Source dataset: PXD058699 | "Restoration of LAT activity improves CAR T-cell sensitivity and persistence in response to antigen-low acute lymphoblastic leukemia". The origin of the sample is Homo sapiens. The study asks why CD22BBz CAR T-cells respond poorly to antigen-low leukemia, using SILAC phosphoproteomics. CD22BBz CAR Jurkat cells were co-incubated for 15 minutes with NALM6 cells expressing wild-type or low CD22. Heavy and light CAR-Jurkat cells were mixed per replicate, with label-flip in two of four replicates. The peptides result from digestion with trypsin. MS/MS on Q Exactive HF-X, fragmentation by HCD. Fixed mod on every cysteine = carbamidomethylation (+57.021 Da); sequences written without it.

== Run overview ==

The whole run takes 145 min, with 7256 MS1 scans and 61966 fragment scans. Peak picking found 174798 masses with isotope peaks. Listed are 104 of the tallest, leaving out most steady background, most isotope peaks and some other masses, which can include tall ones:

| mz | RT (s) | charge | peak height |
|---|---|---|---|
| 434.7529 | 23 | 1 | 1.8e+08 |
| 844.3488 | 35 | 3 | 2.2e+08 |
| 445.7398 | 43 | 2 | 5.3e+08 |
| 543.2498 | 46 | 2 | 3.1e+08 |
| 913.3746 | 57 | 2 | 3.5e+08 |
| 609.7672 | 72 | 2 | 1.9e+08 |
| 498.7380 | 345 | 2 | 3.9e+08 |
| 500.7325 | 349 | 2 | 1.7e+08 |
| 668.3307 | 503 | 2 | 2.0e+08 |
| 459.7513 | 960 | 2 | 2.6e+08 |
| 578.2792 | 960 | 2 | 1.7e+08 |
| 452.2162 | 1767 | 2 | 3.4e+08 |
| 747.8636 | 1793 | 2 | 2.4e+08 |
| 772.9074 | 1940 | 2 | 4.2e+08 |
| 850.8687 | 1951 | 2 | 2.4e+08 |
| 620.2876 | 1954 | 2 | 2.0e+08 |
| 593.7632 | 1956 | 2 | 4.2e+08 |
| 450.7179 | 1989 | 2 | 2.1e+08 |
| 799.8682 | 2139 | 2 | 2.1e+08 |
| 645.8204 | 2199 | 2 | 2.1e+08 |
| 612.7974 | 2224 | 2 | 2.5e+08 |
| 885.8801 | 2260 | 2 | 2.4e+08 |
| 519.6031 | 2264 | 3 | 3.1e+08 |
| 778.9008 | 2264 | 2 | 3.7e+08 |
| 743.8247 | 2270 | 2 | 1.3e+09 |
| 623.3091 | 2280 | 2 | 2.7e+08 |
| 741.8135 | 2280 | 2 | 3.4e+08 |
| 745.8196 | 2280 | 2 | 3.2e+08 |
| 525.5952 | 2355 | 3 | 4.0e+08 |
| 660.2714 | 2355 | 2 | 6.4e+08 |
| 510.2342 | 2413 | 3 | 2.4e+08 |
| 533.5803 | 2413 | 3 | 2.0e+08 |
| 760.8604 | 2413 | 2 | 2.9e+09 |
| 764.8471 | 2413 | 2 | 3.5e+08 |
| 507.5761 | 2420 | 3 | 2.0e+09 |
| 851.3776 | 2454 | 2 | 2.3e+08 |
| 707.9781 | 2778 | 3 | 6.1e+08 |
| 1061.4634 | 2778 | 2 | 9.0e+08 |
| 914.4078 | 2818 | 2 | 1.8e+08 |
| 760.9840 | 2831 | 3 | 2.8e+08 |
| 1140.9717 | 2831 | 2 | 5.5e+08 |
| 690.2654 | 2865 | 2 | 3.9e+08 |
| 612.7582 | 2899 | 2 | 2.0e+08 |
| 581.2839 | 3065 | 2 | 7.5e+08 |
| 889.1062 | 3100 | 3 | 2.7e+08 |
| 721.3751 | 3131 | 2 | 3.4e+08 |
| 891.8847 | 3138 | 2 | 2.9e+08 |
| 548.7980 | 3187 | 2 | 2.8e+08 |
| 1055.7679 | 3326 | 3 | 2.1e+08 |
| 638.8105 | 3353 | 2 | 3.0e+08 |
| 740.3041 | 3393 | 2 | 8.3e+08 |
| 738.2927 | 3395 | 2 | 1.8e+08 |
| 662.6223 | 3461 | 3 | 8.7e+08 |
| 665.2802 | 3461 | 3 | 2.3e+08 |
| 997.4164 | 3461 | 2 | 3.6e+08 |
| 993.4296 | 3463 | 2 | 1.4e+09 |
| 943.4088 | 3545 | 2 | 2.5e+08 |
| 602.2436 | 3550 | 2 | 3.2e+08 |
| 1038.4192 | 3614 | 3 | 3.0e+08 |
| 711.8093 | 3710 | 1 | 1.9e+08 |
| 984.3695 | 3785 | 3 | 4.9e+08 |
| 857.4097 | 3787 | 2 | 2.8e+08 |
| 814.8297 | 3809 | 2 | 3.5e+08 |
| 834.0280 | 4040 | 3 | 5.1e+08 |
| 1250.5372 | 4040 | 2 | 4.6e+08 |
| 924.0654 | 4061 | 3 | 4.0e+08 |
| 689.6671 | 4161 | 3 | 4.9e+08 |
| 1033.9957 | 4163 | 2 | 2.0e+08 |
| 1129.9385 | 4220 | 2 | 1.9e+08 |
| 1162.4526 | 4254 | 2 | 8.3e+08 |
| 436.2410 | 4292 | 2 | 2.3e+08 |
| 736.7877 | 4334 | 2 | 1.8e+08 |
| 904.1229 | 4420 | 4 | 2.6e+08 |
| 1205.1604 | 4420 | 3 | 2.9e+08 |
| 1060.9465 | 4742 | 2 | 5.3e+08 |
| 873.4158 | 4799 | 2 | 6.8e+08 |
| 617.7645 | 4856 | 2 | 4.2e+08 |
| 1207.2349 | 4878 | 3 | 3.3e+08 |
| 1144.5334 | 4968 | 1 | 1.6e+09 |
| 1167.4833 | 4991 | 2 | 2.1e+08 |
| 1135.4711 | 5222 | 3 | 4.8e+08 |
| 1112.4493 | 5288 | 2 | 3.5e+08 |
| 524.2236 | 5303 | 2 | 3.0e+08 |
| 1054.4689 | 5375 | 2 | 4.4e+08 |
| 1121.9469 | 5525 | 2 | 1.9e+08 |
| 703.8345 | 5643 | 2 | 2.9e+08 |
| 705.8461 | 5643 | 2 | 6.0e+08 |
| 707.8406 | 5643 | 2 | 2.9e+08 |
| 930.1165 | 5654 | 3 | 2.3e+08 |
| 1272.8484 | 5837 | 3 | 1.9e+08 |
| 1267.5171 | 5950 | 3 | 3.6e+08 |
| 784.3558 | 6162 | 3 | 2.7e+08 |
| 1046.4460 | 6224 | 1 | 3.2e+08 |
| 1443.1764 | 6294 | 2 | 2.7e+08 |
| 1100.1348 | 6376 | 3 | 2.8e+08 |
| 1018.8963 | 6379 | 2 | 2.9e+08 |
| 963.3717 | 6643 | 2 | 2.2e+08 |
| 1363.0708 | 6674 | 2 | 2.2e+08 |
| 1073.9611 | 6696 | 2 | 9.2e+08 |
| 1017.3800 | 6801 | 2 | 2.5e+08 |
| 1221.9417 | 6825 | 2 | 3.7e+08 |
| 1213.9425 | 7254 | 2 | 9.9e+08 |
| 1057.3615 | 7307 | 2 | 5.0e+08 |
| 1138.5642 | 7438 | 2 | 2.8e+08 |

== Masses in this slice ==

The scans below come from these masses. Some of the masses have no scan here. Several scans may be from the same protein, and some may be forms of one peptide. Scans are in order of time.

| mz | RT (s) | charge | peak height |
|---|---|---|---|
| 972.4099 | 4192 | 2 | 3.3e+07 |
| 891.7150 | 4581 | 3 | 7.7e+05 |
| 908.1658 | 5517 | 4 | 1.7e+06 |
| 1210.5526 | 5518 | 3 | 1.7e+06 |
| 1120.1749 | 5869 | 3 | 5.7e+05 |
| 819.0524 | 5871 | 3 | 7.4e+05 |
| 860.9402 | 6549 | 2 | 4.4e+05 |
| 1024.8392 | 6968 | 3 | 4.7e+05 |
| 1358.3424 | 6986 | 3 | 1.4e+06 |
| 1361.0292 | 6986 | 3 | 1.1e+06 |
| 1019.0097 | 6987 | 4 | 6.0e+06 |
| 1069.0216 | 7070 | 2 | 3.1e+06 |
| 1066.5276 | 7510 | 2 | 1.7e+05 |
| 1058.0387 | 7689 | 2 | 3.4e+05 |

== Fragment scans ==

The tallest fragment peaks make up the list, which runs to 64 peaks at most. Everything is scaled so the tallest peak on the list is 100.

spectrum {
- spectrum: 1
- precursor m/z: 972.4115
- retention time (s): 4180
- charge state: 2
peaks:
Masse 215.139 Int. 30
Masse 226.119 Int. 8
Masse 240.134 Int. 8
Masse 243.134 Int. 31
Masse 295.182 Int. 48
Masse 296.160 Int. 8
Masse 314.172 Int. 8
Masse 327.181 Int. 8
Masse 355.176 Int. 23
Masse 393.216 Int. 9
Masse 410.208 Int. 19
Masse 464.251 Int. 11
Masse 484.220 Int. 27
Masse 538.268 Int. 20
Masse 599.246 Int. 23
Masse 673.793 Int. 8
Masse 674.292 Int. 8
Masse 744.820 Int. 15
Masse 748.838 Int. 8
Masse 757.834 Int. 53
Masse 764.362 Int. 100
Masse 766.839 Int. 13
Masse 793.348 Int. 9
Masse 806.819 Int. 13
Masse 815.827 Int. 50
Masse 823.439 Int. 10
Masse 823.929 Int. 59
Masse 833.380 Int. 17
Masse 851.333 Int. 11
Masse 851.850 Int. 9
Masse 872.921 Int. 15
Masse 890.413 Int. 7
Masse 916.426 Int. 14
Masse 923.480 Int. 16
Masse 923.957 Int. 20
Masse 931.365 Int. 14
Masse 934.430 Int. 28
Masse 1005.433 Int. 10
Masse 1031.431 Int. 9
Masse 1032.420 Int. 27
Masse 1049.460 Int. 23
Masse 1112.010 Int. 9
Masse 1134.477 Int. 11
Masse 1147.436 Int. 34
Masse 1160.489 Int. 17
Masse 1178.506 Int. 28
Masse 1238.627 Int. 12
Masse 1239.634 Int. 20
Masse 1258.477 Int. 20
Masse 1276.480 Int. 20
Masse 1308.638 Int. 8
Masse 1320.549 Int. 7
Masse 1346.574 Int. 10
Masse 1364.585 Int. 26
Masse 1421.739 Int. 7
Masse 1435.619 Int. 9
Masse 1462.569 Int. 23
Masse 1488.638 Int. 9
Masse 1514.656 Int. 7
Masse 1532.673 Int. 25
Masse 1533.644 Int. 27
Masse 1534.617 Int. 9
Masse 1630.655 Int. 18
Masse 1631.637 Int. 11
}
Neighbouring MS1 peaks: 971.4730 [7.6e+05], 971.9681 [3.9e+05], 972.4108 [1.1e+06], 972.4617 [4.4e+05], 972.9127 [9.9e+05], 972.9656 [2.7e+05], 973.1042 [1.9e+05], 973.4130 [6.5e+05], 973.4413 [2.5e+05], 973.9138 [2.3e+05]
Assignments:
mz,ion
295.182,y2+
410.208,y3+
538.268,y4+
764.362,y6+
931.365,y7+
1032.420,y8+
1147.436,y9+
1276.480,y10+
1462.569,y11+
1630.655,y13+
815.827,y13++
243.134,b2+
314.172,b3+
1534.617,b13+
833.380,y7-H3PO4+
934.430,y8-H3PO4+
1049.460,y9-H3PO4+
1178.506,y10-H3PO4+
1258.477,y10-H2O+
1364.585,y11-H3PO4+
1435.619,y12-H3PO4+
1532.673,y13-H3PO4+
766.839,y13-H3PO4++
806.819,y13-H2O++
296.160,b3-H2O+
393.216,b4-H2O+
464.251,b5-H2O+
1631.637,b14-H2O+
215.139,a2+
240.134,internal APA
355.176,internal PAW
484.220,internal PAWE
599.246,internal PAWED
Matches:
1. ELAPAWEDTS(+79.97)PEQDNR(+6.02) [very strong]

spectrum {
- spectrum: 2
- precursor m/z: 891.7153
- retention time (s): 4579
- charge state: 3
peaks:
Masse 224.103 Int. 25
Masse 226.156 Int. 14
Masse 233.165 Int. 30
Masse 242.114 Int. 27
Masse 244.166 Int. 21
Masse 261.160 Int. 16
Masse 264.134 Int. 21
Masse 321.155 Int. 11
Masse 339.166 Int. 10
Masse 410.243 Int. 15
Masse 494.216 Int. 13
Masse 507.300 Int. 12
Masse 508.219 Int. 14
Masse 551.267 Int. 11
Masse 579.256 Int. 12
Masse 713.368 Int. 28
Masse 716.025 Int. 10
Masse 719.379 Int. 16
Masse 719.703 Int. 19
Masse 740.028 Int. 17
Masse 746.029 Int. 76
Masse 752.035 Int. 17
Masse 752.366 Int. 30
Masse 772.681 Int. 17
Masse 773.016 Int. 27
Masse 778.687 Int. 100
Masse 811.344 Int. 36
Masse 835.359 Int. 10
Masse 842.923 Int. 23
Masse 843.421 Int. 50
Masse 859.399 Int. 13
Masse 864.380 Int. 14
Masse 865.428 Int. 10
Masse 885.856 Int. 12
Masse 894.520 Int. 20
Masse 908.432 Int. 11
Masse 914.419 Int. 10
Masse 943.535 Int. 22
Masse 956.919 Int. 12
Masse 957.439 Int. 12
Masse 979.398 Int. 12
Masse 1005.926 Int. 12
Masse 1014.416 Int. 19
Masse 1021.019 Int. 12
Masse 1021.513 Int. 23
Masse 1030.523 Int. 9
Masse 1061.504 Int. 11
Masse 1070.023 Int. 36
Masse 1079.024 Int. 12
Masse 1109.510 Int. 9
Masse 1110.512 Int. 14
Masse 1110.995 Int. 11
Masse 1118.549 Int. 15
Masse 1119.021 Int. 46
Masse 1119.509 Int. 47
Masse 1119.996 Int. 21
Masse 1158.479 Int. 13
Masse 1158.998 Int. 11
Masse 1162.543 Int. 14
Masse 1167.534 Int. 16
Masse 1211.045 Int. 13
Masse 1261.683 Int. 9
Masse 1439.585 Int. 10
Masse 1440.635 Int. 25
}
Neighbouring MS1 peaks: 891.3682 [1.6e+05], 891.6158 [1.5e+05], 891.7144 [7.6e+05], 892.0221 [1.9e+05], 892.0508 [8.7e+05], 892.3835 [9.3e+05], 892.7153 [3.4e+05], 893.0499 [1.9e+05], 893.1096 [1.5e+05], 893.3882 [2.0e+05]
Assignments:
mz,ion
244.166,y2+
508.219,y4+
494.216,y7++
811.344,y20+++
242.114,b3+
339.166,b4+
226.156,y2-H2O+
410.243,y4-H3PO4+
551.267,y9-H3PO4++
956.919,y16-H3PO4++
1158.998,y19-H2O++
1167.534,y20-H3PO4++
1211.045,y21-H3PO4++
224.103,b3-H2O+
321.155,b4-H2O+
Matches:
1. GPSPPLNGNILSCS(+79.97)PDRRS(+79.97)PS(+79.97)PK [moderate]
2. GPSPPLNGNILS(+79.97)CSPDRRS(+79.97)PS(+79.97)PK [very weak]
The peaks do not settle the modification site.

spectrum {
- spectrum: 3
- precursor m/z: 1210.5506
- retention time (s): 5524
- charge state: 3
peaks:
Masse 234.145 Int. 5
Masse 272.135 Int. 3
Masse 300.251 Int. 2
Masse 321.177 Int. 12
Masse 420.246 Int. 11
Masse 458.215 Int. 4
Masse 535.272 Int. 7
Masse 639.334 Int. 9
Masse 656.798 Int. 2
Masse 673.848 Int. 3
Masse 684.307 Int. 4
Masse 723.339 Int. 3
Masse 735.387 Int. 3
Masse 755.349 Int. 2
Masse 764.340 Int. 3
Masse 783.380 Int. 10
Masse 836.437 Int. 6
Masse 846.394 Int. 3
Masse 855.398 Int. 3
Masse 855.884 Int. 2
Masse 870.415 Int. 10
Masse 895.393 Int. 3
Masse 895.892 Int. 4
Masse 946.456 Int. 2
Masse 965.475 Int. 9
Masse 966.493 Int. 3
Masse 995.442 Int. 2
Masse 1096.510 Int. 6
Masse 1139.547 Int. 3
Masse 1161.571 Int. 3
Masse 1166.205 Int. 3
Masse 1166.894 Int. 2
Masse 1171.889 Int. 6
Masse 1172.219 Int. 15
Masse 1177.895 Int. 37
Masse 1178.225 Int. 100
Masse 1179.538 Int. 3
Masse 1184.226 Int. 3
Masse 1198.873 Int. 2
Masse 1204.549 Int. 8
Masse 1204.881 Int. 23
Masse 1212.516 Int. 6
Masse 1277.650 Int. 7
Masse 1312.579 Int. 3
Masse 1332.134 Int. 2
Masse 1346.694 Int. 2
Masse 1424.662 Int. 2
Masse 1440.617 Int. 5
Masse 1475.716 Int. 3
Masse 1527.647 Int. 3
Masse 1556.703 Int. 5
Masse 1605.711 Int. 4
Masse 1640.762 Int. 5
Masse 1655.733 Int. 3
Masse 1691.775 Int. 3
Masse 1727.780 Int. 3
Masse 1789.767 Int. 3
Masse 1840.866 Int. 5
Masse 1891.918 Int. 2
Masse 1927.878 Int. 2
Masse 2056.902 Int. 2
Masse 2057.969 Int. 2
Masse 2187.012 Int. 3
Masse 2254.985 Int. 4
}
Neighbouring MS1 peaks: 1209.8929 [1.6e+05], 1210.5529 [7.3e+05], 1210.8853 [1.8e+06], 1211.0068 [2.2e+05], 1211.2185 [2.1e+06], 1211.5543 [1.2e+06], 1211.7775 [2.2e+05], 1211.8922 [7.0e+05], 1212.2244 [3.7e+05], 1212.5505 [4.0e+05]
Assignments:
mz,ion
234.145,y2+
321.177,y3+
420.246,y4+
535.272,y5+
735.387,y7+
836.437,y8+
965.475,y9+
1277.650,y12+
639.334,y12++
1789.767,y16+
895.393,y16++
995.442,y18++
272.135,b2+
458.215,b3+
684.307,b5+
783.380,b6+
870.415,b7+
1096.510,b9+
1312.579,b11+
656.798,b11++
1440.617,b12+
1527.647,b13+
764.340,b13++
1640.762,b14+
1727.780,b15+
1840.866,b16+
1927.878,b17+
1605.711,b28++
1346.694,y13-H3PO4+
673.848,y13-H3PO4++
1475.716,y14-H3PO4+
1556.703,y14-NH3+
1691.775,y16-H3PO4+
846.394,y16-H3PO4++
1891.918,y18-H3PO4+
946.456,y18-H3PO4++
1424.662,y27-H3PO4++
755.349,b13-H2O++
855.398,b15-H2O++
855.884,b15-NH3++
2254.985,b20-H3PO4+
1177.895,prec-H3PO4+++
1204.549,prec-H2O+++
1204.881,prec-NH3+++
895.892,y16++ 13C
1178.225,prec-H3PO4+++ 13C
Matches:
1. DRWPEVSPEDTQSLSLSEES(+79.97)PSKETSLDVSSK [very strong]

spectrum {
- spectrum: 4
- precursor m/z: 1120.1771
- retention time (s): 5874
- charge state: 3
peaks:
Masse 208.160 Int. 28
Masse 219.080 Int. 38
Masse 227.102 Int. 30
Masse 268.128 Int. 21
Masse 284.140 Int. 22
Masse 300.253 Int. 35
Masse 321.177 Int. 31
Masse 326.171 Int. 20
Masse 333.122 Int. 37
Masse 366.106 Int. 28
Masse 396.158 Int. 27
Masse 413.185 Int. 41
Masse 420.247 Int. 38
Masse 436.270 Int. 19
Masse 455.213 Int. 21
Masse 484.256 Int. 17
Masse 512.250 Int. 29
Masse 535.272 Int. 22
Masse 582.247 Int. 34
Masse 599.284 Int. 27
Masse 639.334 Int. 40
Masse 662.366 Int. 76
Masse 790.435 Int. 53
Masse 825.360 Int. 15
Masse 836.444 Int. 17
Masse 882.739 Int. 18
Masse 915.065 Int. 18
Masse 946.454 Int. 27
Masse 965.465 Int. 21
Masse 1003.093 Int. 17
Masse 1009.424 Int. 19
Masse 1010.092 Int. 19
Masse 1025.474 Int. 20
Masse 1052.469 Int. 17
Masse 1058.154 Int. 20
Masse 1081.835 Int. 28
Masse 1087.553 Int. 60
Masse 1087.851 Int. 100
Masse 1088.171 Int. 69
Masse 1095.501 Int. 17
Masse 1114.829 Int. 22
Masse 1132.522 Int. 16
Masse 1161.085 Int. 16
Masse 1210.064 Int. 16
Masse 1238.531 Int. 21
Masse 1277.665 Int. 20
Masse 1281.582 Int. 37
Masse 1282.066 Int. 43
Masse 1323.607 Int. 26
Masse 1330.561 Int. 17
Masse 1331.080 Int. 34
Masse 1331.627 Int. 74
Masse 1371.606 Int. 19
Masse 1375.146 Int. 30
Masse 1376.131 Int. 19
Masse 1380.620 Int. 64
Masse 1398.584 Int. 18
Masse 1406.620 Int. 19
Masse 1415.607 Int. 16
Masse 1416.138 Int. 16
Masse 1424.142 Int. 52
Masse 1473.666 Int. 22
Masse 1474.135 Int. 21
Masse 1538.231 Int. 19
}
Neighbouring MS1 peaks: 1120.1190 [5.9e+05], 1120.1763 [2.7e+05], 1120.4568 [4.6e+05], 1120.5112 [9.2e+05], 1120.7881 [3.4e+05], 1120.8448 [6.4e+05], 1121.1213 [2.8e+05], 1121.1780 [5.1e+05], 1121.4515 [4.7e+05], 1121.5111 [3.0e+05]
Compared with scan 3, this peptide measures about 271.12 Da lighter. Recurring here: scan 3's y3+, y4+, y5+, y8+, y12+ and y12++. Moved by the same mass: scan 3's b5+ to 413.185 (b3+ here), b6+ to 512.250 (b4+ here), b7+ to 599.284 (b5+ here).
Assignments:
mz,ion
321.177,y3+
420.247,y4+
535.272,y5+
836.444,y8+
1277.665,y12+
639.334,y12++
1095.501,y20++
1210.064,y22++
1380.620,y25++
1424.142,y26++
1473.666,y27++
1058.154,y29+++
284.140,b2+
413.185,b3+
512.250,b4+
599.284,b5+
946.454,y18-H3PO4++
1161.085,y22-H3PO4++
1331.627,y25-H3PO4++
1371.606,y25-H2O++
1375.146,y26-H3PO4++
1238.531,b11-H2O+
484.256,a4+
326.171,internal PEV
Matches:
1. WPEVSPEDTQSLSLSEES(+79.97)PSKETSLDVSSK [weak]
2. WPEVSPEDTQSLSLS(+79.97)EESPSKETSLDVSSK [very weak]
3. WPEVSPEDTQSLS(+79.97)LSEESPSKETSLDVSSK [very weak]
The peaks do not settle the modification site.

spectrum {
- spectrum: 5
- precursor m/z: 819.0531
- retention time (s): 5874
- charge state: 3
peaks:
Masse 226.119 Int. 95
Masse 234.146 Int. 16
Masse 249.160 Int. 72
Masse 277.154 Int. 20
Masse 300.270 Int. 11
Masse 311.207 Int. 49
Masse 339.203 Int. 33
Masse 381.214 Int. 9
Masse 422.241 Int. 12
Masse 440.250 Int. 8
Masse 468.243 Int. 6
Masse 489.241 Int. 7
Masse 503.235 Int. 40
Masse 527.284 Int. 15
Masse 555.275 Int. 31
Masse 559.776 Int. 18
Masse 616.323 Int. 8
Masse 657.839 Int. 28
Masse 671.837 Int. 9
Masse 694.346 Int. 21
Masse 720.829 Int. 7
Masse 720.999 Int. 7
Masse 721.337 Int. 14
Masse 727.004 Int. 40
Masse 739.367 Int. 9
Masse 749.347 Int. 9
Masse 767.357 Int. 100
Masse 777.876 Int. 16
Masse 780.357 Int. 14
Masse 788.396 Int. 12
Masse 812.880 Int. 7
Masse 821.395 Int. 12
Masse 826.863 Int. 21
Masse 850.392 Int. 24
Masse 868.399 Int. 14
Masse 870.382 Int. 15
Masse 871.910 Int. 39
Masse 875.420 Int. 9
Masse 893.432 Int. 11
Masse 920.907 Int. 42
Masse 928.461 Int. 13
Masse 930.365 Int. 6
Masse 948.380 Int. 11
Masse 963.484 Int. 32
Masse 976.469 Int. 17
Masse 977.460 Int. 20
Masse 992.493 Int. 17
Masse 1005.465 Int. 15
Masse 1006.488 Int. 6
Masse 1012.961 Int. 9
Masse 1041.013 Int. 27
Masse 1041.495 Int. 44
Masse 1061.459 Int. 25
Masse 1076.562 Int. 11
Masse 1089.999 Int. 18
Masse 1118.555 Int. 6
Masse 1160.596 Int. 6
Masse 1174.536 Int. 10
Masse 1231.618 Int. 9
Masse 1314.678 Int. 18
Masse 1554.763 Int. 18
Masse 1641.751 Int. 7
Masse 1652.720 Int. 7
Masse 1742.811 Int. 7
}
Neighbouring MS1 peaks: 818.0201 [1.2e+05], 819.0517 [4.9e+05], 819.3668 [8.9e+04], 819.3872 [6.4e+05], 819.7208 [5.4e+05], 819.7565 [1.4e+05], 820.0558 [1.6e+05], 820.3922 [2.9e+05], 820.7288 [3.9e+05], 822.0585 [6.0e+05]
Assignments:
mz,ion
234.146,y2+
381.214,y3+
468.243,y4+
555.275,y5+
767.357,y7+
948.380,y8+
1061.459,y9+
1174.536,y10+
720.829,y12++
1652.720,y14+
826.863,y14++
870.382,y15++
920.907,y16++
977.460,y17++
1012.961,y18++
1041.495,y19++
1089.999,y20++
727.004,y20+++
277.154,b2+
893.432,b16++
749.347,y7-H2O+
850.392,y8-H3PO4+
930.365,y8-H2O+
963.484,y9-H3PO4+
1076.562,y10-H3PO4+
671.837,y12-H3PO4++
1554.763,y14-H3PO4+
777.876,y14-H3PO4++
1641.751,y15-H3PO4+
821.395,y15-H3PO4++
1742.811,y16-H3PO4+
871.910,y16-H3PO4++
928.461,y17-H3PO4++
992.493,y19-H3PO4++
1041.013,y20-H3PO4++
249.160,a2+
226.119,internal PGA
339.203,internal LPGA
440.250,internal PGAIT
527.284,internal PGAITS
Matches:
1. YLPGAITSPDEHILT(+79.97)PDSSFSK [very strong]

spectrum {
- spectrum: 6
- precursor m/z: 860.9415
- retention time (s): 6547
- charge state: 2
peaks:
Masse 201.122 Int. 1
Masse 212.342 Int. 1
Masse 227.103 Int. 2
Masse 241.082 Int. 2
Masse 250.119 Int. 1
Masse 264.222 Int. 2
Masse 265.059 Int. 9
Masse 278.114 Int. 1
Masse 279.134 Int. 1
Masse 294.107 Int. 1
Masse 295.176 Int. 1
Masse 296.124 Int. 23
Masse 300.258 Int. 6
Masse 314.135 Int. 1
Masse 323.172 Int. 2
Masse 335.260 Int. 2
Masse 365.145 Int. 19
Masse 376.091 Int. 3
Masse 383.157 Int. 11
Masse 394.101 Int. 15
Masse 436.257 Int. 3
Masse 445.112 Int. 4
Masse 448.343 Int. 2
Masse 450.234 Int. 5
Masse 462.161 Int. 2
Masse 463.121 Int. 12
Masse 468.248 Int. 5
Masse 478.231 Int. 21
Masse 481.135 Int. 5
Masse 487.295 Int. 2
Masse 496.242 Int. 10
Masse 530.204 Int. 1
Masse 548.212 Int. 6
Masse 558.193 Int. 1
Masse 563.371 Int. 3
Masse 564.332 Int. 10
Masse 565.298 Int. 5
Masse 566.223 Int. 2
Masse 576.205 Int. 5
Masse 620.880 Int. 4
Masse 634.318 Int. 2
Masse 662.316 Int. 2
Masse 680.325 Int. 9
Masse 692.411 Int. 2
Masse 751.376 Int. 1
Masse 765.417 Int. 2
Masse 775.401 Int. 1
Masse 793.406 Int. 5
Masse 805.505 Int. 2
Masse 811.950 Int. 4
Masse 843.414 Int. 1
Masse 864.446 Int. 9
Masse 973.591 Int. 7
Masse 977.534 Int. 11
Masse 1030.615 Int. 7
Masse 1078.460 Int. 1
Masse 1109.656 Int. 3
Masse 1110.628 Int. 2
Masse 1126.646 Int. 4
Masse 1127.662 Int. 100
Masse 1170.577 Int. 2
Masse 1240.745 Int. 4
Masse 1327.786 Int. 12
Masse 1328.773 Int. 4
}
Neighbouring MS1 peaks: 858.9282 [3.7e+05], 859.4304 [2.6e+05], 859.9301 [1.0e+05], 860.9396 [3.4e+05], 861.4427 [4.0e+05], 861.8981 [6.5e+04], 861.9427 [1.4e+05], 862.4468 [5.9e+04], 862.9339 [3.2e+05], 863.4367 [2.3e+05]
Assignments:
mz,ion
264.222,y2+
335.260,y3+
448.343,y4+
563.371,y5+
692.411,y6+
805.505,y7+
973.591,y9+
487.295,y9++
1030.615,y10+
1127.662,y11+
564.332,y11++
1240.745,y12+
620.880,y12++
1327.786,y13+
265.059,b2+
394.101,b3+
481.135,b4+
1109.656,y11-H2O+
1110.628,y11-NH3+
296.124,b3-H3PO4+
376.091,b3-H2O+
383.157,b4-H3PO4+
463.121,b4-H2O+
496.242,b5-H3PO4+
576.205,b5-H2O+
811.950,prec-H3PO4++
201.122,internal SL
227.103,internal PE
314.135,internal PES
323.172,internal PGPA
436.257,internal PGPAL
565.298,internal PGPALE
Matches:
1. S(+79.97)PESLPGPALEDIAIK(+4.03) [very strong]

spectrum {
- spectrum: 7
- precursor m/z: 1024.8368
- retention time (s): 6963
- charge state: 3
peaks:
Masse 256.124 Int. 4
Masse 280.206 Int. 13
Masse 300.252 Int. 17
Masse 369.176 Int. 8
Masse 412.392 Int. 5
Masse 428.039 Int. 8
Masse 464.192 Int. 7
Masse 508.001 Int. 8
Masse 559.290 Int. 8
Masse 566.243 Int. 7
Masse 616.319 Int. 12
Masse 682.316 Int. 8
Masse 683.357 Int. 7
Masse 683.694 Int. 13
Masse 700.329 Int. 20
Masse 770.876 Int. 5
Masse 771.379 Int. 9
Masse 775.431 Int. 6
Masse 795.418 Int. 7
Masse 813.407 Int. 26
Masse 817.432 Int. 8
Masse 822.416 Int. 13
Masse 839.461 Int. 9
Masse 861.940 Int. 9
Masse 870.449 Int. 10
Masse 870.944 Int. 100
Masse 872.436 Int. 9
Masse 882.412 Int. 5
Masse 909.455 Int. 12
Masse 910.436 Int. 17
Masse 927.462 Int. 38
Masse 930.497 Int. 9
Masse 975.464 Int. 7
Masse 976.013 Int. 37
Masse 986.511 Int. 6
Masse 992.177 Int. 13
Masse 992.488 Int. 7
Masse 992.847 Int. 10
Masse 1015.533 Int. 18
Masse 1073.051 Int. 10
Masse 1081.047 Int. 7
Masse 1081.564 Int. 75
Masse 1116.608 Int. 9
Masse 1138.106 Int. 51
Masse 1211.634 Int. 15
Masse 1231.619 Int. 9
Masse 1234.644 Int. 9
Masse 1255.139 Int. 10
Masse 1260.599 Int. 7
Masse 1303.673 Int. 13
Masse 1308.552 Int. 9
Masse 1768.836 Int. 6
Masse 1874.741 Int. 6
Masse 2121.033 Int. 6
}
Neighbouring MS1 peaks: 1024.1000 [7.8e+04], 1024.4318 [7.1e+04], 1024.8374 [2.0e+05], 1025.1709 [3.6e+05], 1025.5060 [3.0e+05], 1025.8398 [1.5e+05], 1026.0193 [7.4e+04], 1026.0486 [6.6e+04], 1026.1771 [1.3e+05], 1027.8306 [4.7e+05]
Assignments:
mz,ion
280.206,y2+
839.461,y7+
1116.608,y9+
1231.619,y10+
616.319,y10++
822.416,y14++
870.944,y15++
976.013,y17++
1081.564,y19++
1138.106,y20++
1211.634,y21++
1255.139,y22++
1303.673,y23++
861.940,y15-H2O++
1015.533,y18-H2O++
1073.051,y19-NH3++
369.176,b4-H3PO4+
700.329,b7-H3PO4+
813.407,b8-H3PO4+
927.462,b9-H3PO4+
1234.644,b12-H3PO4+
992.177,prec-H3PO4+++
559.290,internal PSFLN
Matches:
1. GELS(+79.97)PSFLNPPLPPSIDDR(+6.02)DLSTEEVR(+6.02) [very strong]

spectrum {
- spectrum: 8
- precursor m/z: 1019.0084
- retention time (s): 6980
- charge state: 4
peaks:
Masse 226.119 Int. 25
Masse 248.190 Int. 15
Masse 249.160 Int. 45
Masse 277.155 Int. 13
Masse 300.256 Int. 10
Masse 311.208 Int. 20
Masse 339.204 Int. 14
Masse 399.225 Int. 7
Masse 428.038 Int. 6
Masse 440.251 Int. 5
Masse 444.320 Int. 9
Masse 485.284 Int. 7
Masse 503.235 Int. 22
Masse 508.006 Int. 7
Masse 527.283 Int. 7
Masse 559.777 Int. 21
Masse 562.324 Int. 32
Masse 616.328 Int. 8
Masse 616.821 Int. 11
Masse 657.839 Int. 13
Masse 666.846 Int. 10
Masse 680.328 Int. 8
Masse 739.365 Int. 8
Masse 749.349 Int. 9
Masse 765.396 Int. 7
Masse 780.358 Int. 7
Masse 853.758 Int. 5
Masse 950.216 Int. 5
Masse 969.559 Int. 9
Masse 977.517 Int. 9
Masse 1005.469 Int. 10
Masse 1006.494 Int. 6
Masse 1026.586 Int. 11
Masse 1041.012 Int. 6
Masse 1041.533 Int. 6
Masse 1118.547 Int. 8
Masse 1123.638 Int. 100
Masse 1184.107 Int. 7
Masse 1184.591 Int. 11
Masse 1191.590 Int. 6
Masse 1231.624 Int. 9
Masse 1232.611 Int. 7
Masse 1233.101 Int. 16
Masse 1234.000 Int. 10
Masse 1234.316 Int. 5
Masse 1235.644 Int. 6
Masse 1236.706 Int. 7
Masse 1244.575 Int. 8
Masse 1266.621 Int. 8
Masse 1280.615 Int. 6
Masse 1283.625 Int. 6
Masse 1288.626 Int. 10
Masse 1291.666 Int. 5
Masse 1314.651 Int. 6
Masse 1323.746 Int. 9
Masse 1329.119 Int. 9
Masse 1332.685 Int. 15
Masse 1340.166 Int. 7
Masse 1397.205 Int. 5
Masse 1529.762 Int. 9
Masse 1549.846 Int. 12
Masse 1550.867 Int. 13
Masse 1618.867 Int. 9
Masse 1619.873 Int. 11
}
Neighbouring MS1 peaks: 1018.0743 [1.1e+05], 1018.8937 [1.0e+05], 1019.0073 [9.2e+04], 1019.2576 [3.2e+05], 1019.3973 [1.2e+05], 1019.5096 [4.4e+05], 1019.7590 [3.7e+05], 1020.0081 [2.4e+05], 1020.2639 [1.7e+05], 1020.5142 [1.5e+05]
Assignments:
mz,ion
444.320,y4+
969.559,y9+
485.284,y9++
1026.586,y10+
1123.638,y11+
562.324,y11++
1323.746,y13+
1549.846,y15+
1233.101,y23++
1283.625,y24++
1340.166,y25++
1529.762,y28++
277.155,b2+
1618.867,y16-H3PO4+
1118.547,y21-NH3++
1184.107,y23-H3PO4++
249.160,a2+
226.119,internal PGA
339.204,internal LPGA
399.225,internal ITSP
440.251,internal PGAIT
527.283,internal PGAITS
1619.873,y16-H3PO4+ 13C
Matches:
1. YLPGAITSPDEHILTPDSSFSKS(+79.97)PESLPGPALEDIAIK [weak]
2. YLPGAITSPDEHILTPDSS(+79.97)FSKSPESLPGPALEDIAIK [very weak]
3. YLPGAITSPDEHILTPDS(+79.97)SFSKSPESLPGPALEDIAIK [very weak]
4. YLPGAITSPDEHILTPDSSFS(+79.97)KSPESLPGPALEDIAIK [very weak]
The peaks do not settle the modification site.

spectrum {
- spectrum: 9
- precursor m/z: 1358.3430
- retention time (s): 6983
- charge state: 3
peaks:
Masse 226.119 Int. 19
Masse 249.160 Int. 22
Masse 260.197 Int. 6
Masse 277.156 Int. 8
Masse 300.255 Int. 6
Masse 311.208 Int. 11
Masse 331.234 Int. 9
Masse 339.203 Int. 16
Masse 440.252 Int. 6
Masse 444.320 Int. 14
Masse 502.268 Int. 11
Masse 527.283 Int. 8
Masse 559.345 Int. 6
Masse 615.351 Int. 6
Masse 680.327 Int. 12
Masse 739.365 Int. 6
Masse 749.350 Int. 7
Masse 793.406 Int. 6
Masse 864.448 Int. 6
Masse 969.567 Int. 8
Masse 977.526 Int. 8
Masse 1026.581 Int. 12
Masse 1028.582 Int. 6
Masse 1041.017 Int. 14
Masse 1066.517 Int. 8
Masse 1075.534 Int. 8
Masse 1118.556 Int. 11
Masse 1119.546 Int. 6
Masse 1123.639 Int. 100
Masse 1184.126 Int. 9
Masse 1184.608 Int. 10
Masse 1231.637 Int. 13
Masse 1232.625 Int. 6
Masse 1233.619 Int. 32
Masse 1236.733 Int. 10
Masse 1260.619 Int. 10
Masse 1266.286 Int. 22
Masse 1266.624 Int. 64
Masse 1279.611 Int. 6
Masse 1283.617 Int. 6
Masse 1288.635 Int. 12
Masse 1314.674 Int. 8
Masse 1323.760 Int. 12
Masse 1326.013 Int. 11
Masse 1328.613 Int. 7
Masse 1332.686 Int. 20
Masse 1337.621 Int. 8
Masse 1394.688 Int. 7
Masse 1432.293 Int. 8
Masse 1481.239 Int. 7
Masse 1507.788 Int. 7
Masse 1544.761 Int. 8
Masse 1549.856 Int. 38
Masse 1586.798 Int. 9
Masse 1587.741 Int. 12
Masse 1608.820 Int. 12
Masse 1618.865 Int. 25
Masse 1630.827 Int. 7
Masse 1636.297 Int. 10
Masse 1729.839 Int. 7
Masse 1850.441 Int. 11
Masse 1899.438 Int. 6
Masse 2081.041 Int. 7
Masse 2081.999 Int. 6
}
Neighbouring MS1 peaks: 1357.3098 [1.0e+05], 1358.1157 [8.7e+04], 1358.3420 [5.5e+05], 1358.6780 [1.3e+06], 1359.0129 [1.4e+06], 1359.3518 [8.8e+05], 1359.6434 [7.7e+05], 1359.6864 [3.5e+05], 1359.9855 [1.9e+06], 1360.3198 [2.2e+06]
Against scan 5, the neutral mass is about 1617.87 Da heavier. The peaks in common include scan 5's b2+. Shifted by that mass, divided by the ion's charge: that scan's y16++ to 1729.839 (y32++ here), y19++ to 1850.441 (y35++ here).
Assignments:
mz,ion
260.197,y2+
331.234,y3+
444.320,y4+
559.345,y5+
969.567,y9+
1026.581,y10+
1123.639,y11+
1236.733,y12+
1323.760,y13+
1549.856,y15+
1283.617,y24++
1729.839,y32++
1850.441,y35++
277.156,b2+
502.268,b5+
615.351,b6+
1394.688,b13+
1507.788,b14+
1608.820,b15+
1618.865,y16-H3PO4+
1118.556,y21-NH3++
1184.126,y23-H3PO4++
1586.798,y30-H3PO4++
249.160,a2+
226.119,internal PGA
339.203,internal LPGA
440.252,internal PGAIT
527.283,internal PGAITS
Matches:
1. YLPGAITSPDEHILTPDSSFSKS(+79.97)PESLPGPALEDIAIK [moderate]
2. YLPGAITSPDEHILTPDSSFS(+79.97)KSPESLPGPALEDIAIK [very weak]
3. YLPGAITSPDEHILTPDSS(+79.97)FSKSPESLPGPALEDIAIK [very weak]
4. YLPGAITSPDEHILTPDS(+79.97)SFSKSPESLPGPALEDIAIK [very weak]
The peaks do not settle the modification site.

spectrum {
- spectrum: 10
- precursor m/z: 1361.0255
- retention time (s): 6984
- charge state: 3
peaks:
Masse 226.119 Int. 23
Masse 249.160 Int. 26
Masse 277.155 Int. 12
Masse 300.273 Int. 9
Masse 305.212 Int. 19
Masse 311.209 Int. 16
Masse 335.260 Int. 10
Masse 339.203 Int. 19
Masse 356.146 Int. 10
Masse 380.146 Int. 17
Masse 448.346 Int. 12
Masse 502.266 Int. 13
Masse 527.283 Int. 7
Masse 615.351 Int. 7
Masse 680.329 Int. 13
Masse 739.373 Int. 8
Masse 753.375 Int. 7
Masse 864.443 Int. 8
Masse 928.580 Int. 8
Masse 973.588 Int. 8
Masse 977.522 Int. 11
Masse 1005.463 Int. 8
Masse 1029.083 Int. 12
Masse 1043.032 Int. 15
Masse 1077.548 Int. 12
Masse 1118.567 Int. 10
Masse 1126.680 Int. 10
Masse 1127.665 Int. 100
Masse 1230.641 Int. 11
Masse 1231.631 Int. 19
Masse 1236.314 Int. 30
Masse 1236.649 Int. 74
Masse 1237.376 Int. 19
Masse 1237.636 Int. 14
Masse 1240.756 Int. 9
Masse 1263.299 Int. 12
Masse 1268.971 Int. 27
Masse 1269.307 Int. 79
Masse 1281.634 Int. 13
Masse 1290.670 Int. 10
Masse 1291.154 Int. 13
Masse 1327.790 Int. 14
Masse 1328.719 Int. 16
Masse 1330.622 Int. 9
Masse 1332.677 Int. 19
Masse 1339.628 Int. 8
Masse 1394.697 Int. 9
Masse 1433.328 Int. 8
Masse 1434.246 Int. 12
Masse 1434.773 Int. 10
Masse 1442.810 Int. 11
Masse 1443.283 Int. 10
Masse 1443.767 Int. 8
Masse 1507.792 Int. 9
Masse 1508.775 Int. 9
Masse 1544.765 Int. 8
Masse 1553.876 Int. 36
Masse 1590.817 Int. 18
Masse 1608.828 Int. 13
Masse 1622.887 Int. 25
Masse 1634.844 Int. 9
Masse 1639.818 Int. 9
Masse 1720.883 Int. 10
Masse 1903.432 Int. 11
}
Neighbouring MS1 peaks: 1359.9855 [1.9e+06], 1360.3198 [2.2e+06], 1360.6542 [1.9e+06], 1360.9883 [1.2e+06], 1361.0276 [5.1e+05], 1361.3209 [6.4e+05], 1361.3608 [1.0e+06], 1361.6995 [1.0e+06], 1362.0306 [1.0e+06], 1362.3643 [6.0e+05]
Compared with scan 6, the neutral mass is about 2360.19 Da heavier. Shared peaks include that scan's y3+, y4+, y9+, y11+, y12+ and y13+.
Assignments:
mz,ion
335.260,y3+
448.346,y4+
973.588,y9+
1127.665,y11+
1240.756,y12+
1327.790,y13+
1553.876,y15+
1720.883,y16+
1639.818,y30++
1268.971,y36+++
277.155,b2+
502.266,b5+
615.351,b6+
1394.697,b13+
1507.792,b14+
1608.828,b15+
1622.887,y16-H3PO4+
1590.817,b15-H2O+
249.160,a2+
226.119,internal PGA
339.203,internal LPGA
527.283,internal PGAITS
1269.307,y36+++ 13C
Matches:
1. YLPGAITSPDEHILTPDSSFSK(+4.03)S(+79.97)PESLPGPALEDIAIK(+4.03) [moderate]
2. YLPGAITSPDEHILTPDSSFS(+79.97)K(+4.03)SPESLPGPALEDIAIK(+4.03) [very weak]
The peaks do not settle the modification site.

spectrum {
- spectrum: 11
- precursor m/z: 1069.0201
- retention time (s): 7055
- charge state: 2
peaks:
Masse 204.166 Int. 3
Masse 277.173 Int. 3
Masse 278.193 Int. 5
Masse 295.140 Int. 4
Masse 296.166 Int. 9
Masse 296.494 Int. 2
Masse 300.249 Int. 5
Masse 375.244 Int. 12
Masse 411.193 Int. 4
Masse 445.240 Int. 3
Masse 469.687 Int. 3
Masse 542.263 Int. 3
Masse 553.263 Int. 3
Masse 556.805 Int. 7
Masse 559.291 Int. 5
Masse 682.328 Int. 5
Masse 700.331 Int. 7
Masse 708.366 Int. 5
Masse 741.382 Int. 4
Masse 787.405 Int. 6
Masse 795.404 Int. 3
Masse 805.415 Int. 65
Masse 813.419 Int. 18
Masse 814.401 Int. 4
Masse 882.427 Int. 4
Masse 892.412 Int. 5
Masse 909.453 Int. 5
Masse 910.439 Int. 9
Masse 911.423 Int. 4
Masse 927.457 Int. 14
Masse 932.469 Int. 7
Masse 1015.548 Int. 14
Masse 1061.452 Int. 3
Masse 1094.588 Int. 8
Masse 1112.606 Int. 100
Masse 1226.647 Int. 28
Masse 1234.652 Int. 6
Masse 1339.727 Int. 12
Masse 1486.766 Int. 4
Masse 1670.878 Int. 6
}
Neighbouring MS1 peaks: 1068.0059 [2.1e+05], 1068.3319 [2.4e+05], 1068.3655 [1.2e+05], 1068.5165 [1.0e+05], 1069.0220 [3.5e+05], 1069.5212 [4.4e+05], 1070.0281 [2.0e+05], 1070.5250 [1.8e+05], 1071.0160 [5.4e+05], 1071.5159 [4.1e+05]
Assignments:
mz,ion
296.166,y2+
411.193,y3+
708.366,y6+
805.415,y7+
1015.548,y9+
1112.606,y10+
556.805,y10++
1226.647,y11+
1339.727,y12+
1670.878,y15+
1094.588,y10-H2O+
910.439,y16-H2O++
553.263,b6-H3PO4+
700.331,b7-H3PO4+
813.419,b8-H3PO4+
927.457,b9-H3PO4+
1234.652,b12-H3PO4+
559.291,internal PSFLN
Matches:
1. GELS(+79.97)PSFLNPPLPPSIDDR(+6.02) [strong]
2. GELSPS(+79.97)FLNPPLPPSIDDR(+6.02) [very weak]
The peaks do not settle the modification site.

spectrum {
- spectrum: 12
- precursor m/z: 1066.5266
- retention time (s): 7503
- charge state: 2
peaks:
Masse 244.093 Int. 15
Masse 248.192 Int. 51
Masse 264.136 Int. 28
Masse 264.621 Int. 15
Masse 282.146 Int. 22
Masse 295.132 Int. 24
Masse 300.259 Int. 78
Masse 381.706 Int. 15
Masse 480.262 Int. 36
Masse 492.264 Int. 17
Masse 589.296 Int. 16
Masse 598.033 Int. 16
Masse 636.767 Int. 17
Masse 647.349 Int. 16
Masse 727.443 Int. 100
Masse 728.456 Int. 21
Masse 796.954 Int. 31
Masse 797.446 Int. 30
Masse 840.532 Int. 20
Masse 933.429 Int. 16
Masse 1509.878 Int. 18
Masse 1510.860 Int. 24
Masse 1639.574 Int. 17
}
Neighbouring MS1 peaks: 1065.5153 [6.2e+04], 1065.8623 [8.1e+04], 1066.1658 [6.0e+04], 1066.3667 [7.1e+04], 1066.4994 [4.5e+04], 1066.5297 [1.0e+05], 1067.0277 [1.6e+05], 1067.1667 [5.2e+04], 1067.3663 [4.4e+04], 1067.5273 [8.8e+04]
Assignments:
mz,ion
248.192,y2+
727.443,y6+
840.532,y7+
244.093,b2+
796.954,y14-H3PO4++
480.262,internal PPWV
Matches:
1. NEPTT(+79.97)PSWLADIPPWVPK(+4.03) [weak]
2. NEPTTPS(+79.97)WLADIPPWVPK(+4.03) [very weak]
The peaks do not settle the modification site.

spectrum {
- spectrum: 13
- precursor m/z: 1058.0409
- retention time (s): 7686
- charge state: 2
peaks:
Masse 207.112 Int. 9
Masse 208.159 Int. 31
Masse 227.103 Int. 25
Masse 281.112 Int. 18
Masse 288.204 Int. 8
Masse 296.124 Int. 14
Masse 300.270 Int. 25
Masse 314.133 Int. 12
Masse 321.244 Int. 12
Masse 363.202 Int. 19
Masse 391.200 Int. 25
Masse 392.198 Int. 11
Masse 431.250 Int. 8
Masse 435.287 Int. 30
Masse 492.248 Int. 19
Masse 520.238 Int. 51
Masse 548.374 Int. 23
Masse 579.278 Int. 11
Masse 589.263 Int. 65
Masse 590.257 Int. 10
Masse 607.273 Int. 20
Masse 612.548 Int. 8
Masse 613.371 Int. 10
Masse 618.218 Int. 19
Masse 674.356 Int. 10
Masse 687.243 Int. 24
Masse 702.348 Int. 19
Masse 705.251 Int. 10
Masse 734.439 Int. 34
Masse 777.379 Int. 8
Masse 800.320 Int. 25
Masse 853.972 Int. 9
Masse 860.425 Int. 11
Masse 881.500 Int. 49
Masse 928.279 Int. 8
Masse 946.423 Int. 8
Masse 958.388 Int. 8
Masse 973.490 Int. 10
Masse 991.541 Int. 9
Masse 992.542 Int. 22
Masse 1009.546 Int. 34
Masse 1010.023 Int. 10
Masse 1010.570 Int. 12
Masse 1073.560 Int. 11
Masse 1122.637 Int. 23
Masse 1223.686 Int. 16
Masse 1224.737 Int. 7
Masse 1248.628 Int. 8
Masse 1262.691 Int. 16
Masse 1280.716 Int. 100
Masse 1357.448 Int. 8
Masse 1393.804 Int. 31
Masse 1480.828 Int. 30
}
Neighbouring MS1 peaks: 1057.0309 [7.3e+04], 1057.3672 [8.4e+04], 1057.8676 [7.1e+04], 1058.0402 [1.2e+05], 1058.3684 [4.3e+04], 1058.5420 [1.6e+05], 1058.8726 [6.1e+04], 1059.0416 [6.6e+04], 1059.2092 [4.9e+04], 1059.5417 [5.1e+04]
Assignments:
mz,ion
208.159,y2+
321.244,y3+
435.287,y4+
548.374,y5+
734.439,y7+
881.500,y8+
1009.546,y9+
1122.637,y10+
1223.686,y11+
1280.716,y12+
1393.804,y13+
1480.828,y14+
853.972,y16++
991.541,y9-H2O+
992.542,y9-NH3+
1262.691,y12-H2O+
618.218,b5-NH3+
705.251,b6-NH3+
227.103,internal PE
296.124,internal PES-H2O
314.133,internal PES
Matches:
1. QLS(+79.97)PESLGTLQFGELNLGK(+4.03) [very strong]

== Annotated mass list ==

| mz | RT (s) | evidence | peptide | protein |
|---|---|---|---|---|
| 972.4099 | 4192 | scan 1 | ELAPAWEDTS(+79.97)PEQDNR(+6.02) | MAP1A |
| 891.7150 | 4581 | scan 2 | GPSPPLNGNILSCS(+79.97)PDRRS(+79.97)PS(+79.97)PK (site uncertain) | MAP1A |
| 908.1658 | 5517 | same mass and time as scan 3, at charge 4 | DRWPEVSPEDTQSLSLSEES(+79.97)PSKETSLDVSSK | MAP1A |
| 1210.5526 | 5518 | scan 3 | DRWPEVSPEDTQSLSLSEES(+79.97)PSKETSLDVSSK | MAP1A |
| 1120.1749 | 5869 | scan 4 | WPEVSPEDTQSLSLSEES(+79.97)PSKETSLDVSSK (site uncertain) | MAP1A |
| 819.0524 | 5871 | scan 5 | YLPGAITSPDEHILT(+79.97)PDSSFSK | MAP1A |
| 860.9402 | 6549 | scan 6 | S(+79.97)PESLPGPALEDIAIK(+4.03) | MAP1A |
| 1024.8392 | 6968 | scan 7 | GELS(+79.97)PSFLNPPLPPSIDDR(+6.02)DLSTEEVR(+6.02) | MAP1A |
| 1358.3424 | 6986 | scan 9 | YLPGAITSPDEHILTPDSSFSKS(+79.97)PESLPGPALEDIAIK (site uncertain) | MAP1A |
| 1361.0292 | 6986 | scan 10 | YLPGAITSPDEHILTPDSSFSK(+4.03)S(+79.97)PESLPGPALEDIAIK(+4.03) (uncertain) | MAP1A, if the peptide is right |
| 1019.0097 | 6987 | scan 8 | YLPGAITSPDEHILTPDSSFSKS(+79.97)PESLPGPALEDIAIK (site uncertain) | MAP1A |
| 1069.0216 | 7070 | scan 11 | GELS(+79.97)PSFLNPPLPPSIDDR(+6.02) (site uncertain) | MAP1A |
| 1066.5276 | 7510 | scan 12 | NEPTT(+79.97)PSWLADIPPWVPK(+4.03) (uncertain) | MAP1A, if the peptide is right |
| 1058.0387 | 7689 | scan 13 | QLS(+79.97)PESLGTLQFGELNLGK(+4.03) | MAP1A |

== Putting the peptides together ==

- Scans 1, 2, 3, 4, 5, 6, 7, 8, 9, 11 and 13: 10 peptides of Microtubule-associated protein 1A (MAP1A, P78559). These scans cover residues 1184-1234, 1304-1341, 1666-1681, 2072-2094 and 2446-2472 of its 2803 residues. Scans 10 and 12 may belong here too.